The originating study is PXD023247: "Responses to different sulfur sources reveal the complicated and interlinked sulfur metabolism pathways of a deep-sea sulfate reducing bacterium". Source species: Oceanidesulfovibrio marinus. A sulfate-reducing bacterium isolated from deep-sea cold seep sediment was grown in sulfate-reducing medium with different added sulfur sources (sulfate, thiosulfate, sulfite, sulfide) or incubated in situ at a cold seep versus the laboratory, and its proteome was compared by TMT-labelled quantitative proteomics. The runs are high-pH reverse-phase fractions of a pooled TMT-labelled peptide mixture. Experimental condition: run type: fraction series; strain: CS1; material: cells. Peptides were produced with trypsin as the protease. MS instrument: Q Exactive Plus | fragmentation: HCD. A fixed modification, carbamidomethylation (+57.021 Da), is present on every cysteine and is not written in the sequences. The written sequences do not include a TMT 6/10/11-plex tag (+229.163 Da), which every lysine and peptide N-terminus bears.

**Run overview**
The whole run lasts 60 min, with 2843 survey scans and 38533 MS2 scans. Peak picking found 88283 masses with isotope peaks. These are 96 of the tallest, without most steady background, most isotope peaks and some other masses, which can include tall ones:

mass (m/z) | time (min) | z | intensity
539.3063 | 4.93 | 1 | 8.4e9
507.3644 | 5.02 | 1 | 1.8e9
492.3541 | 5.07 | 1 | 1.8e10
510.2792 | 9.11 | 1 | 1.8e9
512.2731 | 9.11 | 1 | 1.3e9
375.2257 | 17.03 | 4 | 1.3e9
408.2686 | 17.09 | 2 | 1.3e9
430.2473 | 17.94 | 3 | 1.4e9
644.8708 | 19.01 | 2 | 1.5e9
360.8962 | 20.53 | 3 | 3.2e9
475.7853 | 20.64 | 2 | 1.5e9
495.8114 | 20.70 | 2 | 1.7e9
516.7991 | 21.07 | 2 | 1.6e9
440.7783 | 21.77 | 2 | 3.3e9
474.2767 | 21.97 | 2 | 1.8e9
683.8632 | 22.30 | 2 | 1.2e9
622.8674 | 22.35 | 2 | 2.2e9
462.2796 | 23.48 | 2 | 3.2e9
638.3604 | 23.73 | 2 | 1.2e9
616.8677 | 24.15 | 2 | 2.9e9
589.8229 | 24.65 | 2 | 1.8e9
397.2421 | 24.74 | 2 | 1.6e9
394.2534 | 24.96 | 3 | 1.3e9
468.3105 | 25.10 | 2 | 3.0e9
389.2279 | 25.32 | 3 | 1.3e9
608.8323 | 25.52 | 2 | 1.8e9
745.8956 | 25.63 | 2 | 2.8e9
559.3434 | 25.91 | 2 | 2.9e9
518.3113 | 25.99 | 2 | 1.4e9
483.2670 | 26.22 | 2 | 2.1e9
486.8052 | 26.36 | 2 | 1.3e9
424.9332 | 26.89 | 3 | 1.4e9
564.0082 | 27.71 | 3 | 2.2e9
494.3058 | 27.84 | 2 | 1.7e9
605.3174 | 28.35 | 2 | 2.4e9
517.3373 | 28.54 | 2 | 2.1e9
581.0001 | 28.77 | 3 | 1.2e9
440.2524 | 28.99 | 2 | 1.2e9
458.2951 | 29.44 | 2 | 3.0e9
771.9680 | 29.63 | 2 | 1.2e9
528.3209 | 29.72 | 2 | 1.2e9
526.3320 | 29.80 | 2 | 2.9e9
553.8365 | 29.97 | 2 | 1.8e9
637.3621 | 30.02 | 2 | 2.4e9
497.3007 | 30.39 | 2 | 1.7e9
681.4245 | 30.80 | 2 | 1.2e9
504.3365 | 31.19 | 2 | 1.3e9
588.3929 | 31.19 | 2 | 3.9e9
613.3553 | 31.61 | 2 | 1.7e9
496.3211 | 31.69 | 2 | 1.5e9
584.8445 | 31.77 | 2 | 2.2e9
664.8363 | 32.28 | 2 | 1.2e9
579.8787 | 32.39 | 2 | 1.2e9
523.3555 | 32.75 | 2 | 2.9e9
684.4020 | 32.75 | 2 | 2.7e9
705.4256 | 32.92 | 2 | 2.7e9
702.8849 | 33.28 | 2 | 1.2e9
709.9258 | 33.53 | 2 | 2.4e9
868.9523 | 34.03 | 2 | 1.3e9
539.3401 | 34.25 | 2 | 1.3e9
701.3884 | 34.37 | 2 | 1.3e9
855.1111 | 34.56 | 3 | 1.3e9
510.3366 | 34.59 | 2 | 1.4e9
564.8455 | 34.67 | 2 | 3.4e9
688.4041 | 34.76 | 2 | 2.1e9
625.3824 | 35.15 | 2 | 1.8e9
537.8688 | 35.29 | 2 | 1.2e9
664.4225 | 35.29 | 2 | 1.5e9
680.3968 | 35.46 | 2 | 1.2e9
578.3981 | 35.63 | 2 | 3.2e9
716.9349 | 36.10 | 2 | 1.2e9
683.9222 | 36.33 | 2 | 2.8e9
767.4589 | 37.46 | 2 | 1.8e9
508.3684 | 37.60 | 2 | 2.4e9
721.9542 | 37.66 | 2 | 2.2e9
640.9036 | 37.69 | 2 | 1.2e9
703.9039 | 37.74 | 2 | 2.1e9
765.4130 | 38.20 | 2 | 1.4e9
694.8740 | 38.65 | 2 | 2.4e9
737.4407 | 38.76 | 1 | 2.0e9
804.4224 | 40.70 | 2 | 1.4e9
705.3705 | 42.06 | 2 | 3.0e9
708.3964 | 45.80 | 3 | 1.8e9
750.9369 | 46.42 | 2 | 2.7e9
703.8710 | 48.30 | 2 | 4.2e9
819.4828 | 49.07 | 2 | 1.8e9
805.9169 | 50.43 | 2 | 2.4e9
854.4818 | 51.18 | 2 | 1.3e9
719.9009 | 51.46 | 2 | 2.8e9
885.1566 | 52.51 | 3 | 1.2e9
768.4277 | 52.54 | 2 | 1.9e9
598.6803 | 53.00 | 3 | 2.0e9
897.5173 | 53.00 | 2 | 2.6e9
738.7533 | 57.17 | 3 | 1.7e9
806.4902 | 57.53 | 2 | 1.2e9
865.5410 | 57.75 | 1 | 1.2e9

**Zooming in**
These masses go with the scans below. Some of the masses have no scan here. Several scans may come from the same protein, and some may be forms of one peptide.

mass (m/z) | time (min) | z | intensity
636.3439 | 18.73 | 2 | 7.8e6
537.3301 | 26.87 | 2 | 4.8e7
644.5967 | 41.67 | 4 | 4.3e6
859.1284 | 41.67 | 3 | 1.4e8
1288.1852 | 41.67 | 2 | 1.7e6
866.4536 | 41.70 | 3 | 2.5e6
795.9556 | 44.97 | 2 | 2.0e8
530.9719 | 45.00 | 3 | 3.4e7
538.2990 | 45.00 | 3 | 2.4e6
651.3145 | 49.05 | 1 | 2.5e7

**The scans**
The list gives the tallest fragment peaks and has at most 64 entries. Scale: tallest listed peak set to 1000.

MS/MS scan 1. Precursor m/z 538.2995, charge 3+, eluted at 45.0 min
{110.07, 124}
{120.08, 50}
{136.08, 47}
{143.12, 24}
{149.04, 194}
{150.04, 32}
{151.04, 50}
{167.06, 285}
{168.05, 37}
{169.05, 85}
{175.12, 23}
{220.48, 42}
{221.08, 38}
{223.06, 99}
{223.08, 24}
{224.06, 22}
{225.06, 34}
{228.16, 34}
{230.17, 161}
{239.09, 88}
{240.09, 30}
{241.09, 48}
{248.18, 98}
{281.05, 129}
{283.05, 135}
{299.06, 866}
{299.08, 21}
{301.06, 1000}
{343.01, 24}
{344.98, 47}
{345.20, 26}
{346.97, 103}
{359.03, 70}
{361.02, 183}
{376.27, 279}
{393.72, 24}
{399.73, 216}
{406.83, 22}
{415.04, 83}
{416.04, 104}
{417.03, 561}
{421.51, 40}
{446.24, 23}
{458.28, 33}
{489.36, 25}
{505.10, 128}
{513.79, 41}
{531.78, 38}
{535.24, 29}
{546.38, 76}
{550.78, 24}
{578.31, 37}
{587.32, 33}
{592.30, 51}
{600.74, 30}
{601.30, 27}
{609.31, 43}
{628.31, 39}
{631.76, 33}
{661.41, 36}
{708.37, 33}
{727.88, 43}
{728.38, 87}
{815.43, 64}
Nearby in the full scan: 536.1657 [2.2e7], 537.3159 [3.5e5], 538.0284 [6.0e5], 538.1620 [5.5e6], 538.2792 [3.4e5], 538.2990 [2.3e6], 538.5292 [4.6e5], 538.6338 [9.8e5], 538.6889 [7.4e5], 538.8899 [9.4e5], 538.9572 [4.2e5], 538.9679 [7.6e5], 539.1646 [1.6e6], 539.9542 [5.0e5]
Candidate sequences: none found

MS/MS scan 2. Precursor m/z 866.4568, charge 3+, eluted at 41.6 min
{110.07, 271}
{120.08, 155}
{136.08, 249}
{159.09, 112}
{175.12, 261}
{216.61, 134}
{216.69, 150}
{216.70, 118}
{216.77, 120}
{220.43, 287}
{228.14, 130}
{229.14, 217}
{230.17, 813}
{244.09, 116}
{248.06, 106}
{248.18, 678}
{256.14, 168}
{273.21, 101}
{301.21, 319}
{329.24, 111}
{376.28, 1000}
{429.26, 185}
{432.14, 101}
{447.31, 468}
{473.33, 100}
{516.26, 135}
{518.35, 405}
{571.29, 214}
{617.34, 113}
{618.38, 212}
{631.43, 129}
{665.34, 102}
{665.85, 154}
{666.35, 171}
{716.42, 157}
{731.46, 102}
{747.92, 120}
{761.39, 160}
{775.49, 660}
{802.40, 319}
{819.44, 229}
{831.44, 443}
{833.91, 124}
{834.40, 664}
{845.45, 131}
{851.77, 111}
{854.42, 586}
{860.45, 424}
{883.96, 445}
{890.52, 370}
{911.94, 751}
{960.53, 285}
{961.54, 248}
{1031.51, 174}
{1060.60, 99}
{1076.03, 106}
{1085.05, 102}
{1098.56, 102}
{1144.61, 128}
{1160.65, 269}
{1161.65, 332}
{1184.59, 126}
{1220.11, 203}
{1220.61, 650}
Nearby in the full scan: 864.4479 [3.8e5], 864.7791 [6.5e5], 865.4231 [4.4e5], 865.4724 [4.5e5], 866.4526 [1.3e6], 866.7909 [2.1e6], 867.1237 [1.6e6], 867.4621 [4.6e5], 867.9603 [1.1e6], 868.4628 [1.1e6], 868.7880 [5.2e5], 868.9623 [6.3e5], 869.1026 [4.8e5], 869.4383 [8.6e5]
Candidate sequences:
* AQSTVDEALQGAVADDGSIAAK with a sodium ion in place of a proton (+21.982 Da) (unlocalised), 90%
Source protein: Uncharacterized protein (E8L03_10300, A0ABX6NFF3)
Assignments: 376.28 = y1, 447.31 = y2, 518.35 = y3, 631.43 = y4, 775.49 = y6, 890.52 = y7, 1098.56 = y9, 819.44 = y15 2+, 883.96 = y16 2+, 1085.05 = y20 2+, 301.21 = b1, 429.26 = b2, 617.34 = b4, 716.42 = b5, 831.44 = b6, 1031.51 = b8, 1144.61 = b9, 1076.03 = y20-H2O 2+, 273.21 = a1, 860.45 = precursor-H2O 3+, 228.14 = internal-GAV, 230.17 = whole tag

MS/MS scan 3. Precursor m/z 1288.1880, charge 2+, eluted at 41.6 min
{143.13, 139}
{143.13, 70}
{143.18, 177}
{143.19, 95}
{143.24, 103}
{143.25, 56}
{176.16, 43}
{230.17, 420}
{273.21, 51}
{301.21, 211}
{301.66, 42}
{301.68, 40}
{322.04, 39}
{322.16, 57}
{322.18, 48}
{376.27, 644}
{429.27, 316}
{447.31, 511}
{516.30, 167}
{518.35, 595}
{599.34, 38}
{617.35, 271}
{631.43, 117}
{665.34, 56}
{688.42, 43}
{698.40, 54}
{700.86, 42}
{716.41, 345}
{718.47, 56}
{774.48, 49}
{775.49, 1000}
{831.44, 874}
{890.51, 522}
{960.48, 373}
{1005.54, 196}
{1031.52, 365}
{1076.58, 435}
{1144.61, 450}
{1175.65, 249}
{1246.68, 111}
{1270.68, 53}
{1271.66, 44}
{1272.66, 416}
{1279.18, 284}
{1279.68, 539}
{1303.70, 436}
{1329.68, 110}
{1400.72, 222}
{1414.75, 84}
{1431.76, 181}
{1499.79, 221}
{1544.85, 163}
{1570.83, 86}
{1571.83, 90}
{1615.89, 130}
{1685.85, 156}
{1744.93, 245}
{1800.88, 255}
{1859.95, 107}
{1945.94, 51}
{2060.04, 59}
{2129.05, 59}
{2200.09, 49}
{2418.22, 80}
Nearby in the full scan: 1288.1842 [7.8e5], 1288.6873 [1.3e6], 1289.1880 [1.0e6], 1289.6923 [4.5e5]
Compared with scan 2, this peptide measures about 21.99 Da lighter. Shared peaks include scan 2's b8, b9, y1, y2, y3, y4, y6 and y7. Moved by the same mass: scan 2's y9 to 1076.58.
Candidate sequences:
* AQSTVDEALQGAVADDGSIAAK, 99%
Source protein: Uncharacterized protein (E8L03_10300, A0ABX6NFF3)
Assignments: 376.27 = y1, 447.31 = y2, 518.35 = y3, 631.43 = y4, 718.47 = y5, 775.49 = y6, 890.51 = y7, 1005.54 = y8, 1076.58 = y9, 1175.65 = y10, 1246.68 = y11, 1303.70 = y12, 1431.76 = y13, 1544.85 = y14, 1615.89 = y15, 1744.93 = y16, 1859.95 = y17, 301.21 = b1, 429.27 = b2, 516.30 = b3, 617.35 = b4, 716.41 = b5, 831.44 = b6, 960.48 = b7, 1031.52 = b8, 1144.61 = b9, 1272.66 = b10, 1329.68 = b11, 1400.72 = b12, 1499.79 = b13, 1570.83 = b14, 1685.85 = b15, 1800.88 = b16, 2129.05 = b20, 2200.09 = b21, 599.34 = b4-H2O, 698.40 = b5-H2O, 273.21 = a1, 688.42 = a5, 1279.18 = precursor-H2O 2+, 1279.68 = precursor-NH3 2+, 230.17 = whole tag, 1571.83 = b14 13C

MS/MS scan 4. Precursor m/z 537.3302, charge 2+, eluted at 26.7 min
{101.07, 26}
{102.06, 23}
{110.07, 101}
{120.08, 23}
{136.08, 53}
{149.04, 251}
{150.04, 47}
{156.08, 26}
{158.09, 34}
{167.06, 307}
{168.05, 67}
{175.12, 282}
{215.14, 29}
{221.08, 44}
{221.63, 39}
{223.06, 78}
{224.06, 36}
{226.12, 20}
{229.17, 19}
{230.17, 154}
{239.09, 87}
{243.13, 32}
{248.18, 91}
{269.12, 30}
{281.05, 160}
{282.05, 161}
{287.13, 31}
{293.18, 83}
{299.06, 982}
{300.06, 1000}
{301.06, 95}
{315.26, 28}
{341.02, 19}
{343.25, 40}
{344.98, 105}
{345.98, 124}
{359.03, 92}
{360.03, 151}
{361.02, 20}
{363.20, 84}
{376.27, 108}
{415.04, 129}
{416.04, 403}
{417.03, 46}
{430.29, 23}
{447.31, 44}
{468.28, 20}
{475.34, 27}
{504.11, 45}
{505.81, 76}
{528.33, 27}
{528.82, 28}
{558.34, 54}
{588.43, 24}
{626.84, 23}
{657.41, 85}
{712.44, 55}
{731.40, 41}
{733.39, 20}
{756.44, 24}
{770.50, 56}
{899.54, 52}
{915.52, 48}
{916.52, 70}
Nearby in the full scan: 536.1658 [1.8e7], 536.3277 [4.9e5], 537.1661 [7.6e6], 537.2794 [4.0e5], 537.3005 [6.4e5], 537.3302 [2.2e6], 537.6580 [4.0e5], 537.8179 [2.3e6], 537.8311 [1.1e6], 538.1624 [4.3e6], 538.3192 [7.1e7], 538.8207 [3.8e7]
Candidate sequences:
* LSQVIER, 90%
Source protein: Uncharacterized protein (E8L03_10300, A0ABX6NFF3)
Assignments: 175.12 = y1, 731.40 = y6, 343.25 = b1, 430.29 = b2, 558.34 = b3, 657.41 = b4, 770.50 = b5, 899.54 = b6, 158.09 = y1-NH3, 287.13 = y2-NH3, 315.26 = a1, 528.33 = precursor-H2O 2+, 528.82 = precursor-NH3 2+, 101.07 = imm Q, 102.06 = imm E, 230.17 = whole tag

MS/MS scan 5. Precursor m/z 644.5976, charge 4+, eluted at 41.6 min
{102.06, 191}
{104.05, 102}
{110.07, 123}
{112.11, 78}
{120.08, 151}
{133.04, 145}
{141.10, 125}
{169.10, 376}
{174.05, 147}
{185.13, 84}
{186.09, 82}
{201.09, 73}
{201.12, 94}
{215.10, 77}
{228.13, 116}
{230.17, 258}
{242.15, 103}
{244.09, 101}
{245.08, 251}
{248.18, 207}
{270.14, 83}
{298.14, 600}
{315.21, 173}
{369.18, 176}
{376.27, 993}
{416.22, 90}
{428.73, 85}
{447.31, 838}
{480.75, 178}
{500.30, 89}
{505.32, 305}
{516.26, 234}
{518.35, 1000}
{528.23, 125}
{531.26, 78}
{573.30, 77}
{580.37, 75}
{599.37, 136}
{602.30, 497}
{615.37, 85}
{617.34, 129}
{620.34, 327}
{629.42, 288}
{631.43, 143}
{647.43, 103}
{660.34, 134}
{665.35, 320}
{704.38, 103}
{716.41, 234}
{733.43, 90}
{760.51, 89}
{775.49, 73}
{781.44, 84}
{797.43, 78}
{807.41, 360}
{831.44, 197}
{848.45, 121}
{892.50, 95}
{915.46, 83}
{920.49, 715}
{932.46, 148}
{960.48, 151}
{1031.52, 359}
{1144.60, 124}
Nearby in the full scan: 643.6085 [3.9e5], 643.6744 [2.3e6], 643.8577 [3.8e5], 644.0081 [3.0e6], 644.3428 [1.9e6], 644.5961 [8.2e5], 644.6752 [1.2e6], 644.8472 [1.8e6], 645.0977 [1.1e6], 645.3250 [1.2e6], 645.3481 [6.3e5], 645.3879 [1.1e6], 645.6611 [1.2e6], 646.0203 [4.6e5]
Same neutral mass as scan 3, at another charge and at about the same time. The peaks in common include scan 3's b7, b8, b9, y1, y2, y3, y4 and y6.
Candidate sequences:
* AQSTVDEALQGAVADDGSIAAK, 99%
Source protein: Uncharacterized protein (E8L03_10300, A0ABX6NFF3)
Assignments: 376.27 = y1, 447.31 = y2, 518.35 = y3, 631.43 = y4, 775.49 = y6, 617.34 = b4, 716.41 = b5, 831.44 = b6, 960.48 = b7, 1031.52 = b8, 1144.60 = b9, 228.13 = internal-GAV, 242.15 = internal-AVA, 102.06 = imm E, 230.17 = whole tag

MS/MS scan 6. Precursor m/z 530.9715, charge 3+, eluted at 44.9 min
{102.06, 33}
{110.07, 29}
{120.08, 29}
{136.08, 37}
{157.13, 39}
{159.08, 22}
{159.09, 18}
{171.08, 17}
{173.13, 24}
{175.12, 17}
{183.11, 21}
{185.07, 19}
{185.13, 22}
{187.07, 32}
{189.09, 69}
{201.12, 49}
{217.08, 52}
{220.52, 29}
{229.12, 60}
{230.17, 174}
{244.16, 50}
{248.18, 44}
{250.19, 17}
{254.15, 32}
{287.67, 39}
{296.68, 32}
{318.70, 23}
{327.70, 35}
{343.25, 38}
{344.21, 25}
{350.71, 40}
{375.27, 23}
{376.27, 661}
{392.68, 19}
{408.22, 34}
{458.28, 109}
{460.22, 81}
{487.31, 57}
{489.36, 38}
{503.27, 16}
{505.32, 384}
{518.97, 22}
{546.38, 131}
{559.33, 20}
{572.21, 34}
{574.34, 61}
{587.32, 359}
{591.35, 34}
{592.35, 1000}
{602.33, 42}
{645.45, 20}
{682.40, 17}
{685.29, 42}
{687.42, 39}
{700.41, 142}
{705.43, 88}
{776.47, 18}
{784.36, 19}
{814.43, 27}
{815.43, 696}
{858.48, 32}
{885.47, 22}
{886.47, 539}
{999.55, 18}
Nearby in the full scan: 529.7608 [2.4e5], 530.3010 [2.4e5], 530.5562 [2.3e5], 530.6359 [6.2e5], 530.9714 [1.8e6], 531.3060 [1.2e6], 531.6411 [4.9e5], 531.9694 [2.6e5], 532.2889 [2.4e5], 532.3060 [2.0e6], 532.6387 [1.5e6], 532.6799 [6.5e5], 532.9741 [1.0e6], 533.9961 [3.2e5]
Candidate sequences:
* LDELDALSEK, 99%
Source protein: Uncharacterized protein (E8L03_10300, A0ABX6NFF3)
Assignments: 376.27 = y1, 505.32 = y2, 592.35 = y3, 296.68 = y3 2+, 705.43 = y4, 776.47 = y5, 343.25 = b1, 458.28 = b2, 587.32 = b3, 700.41 = b4, 815.43 = b5, 886.47 = b6, 999.55 = b7, 487.31 = y2-H2O, 244.16 = y2-H2O 2+, 574.34 = y3-H2O, 287.67 = y3-H2O 2+, 687.42 = y4-H2O, 344.21 = y4-H2O 2+, 682.40 = b4-H2O, 559.33 = a3, 858.48 = a6, 157.13 = internal-AL-CO, 159.08 = internal-DA-CO, 173.13 = internal-LS-CO, 183.11 = internal-LS-H2O, 185.13 = internal-AL, 187.07 = internal-DA, 189.09 = internal-SE-CO, 201.12 = internal-LS, 217.08 = internal-SE, 229.12 = internal-LD, 102.06 = imm E, 230.17 = whole tag

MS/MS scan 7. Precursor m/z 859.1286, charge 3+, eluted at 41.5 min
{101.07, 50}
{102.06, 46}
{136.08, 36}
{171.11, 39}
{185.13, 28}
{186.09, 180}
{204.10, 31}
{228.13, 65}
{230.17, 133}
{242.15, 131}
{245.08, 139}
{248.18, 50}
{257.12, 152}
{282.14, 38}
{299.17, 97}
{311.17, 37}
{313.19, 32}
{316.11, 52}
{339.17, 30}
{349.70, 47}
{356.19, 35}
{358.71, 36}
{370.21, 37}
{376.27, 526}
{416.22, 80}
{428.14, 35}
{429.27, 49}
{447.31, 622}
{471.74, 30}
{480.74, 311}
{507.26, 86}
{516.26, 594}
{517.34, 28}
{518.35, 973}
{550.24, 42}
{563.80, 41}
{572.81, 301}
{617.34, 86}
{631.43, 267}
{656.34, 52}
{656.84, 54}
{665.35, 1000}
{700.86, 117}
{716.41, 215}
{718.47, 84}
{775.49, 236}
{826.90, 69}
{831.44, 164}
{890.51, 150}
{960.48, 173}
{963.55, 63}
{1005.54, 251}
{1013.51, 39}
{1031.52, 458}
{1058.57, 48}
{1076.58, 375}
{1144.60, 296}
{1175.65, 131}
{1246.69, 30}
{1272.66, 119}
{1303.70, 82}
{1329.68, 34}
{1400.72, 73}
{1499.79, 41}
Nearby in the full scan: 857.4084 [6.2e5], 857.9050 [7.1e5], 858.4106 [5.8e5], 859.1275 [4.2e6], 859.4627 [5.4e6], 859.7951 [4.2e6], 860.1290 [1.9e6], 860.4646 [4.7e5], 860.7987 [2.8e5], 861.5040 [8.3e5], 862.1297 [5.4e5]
The same neutral mass as scan 3, at another charge and at about the same time. The peaks in common include that scan's y5, y6, y7, y8, y9, y10, y11 and y12.
Candidate sequences:
* AQSTVDEALQGAVADDGSIAAK, 99%
Source protein: Uncharacterized protein (E8L03_10300, A0ABX6NFF3)
Assignments: 376.27 = y1, 447.31 = y2, 518.35 = y3, 631.43 = y4, 718.47 = y5, 775.49 = y6, 890.51 = y7, 1005.54 = y8, 1076.58 = y9, 1175.65 = y10, 1246.69 = y11, 1303.70 = y12, 429.27 = b2, 617.34 = b4, 716.41 = b5, 831.44 = b6, 960.48 = b7, 1031.52 = b8, 1144.60 = b9, 1272.66 = b10, 1329.68 = b11, 1400.72 = b12, 1499.79 = b13, 1058.57 = y9-H2O, 1013.51 = b8-H2O, 171.11 = internal-AV, 185.13 = internal-AL, 186.09 = internal-QG, 228.13 = internal-GAV, 242.15 = internal-LQ, 245.08 = internal-DE, 257.12 = internal-QGA, 299.17 = internal-LQG, 313.19 = internal-ALQ, 316.11 = internal-DEA, 356.19 = internal-QGAV, 370.21 = internal-ALQG, 101.07 = imm Q, 102.06 = imm E, 230.17 = whole tag

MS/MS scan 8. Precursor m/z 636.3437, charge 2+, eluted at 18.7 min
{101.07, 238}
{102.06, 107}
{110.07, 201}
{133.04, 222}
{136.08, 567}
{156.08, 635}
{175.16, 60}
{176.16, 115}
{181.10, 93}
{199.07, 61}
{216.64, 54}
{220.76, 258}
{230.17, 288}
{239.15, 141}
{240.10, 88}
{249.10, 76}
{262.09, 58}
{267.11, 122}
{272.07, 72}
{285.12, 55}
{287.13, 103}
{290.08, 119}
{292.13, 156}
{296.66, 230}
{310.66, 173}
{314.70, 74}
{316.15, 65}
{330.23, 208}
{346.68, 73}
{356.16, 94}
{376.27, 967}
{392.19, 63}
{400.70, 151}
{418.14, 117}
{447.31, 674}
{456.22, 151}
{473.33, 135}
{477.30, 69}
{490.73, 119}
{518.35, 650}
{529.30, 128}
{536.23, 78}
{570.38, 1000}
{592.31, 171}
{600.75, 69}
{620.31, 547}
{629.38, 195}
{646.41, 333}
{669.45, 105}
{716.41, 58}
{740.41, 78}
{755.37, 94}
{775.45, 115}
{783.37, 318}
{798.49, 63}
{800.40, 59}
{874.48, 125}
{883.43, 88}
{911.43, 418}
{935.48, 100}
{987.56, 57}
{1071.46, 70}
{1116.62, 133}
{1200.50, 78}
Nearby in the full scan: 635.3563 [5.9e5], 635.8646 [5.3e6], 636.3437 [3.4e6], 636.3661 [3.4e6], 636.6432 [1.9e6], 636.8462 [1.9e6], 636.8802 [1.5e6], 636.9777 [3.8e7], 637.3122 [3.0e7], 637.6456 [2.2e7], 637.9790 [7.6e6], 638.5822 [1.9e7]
Candidate sequences:
* ISQSAGTLEH, 55%
* other, 45%
Source protein: Uncharacterized protein (E8L03_10300, A0ABX6NFF3), if the peptide is right
Assignments: 156.08 = y1, 285.12 = y2, 716.41 = b5, 874.48 = b7, 987.56 = b8, 1116.62 = b9, 267.11 = y2-H2O, 911.43 = y9-H2O, 456.22 = y9-H2O 2+, 101.07 = imm Q, 102.06 = imm E, 110.07 = imm H, 230.17 = whole tag

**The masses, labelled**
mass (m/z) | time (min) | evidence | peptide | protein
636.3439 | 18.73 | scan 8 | ISQSAGTLEH (uncertain) | Uncharacterized protein (A0ABX6NFF3), if the peptide is right
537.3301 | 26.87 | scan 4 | LSQVIER | Uncharacterized protein (A0ABX6NFF3)
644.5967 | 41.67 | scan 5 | AQSTVDEALQGAVADDGSIAAK | Uncharacterized protein (A0ABX6NFF3)
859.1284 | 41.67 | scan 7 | AQSTVDEALQGAVADDGSIAAK | Uncharacterized protein (A0ABX6NFF3)
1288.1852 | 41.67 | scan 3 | AQSTVDEALQGAVADDGSIAAK | Uncharacterized protein (A0ABX6NFF3)
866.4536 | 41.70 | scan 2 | AQSTVDEALQGAVADDGSIAAK with a sodium ion in place of a proton (+21.982 Da) (unlocalised) | Uncharacterized protein (A0ABX6NFF3)
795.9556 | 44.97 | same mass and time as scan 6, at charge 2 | LDELDALSEK | Uncharacterized protein (A0ABX6NFF3)
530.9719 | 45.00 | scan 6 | LDELDALSEK | Uncharacterized protein (A0ABX6NFF3)
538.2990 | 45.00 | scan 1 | unassigned | -
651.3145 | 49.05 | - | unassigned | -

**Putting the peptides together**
- Scans 2, 3, 4, 5, 6 and 7: 3 peptides of Uncharacterized protein (E8L03_10300, A0ABX6NFF3). These scans cover residues 687-696, 714-735 and 1084-1090 of its 1347 residues. Scan 8 may belong here too.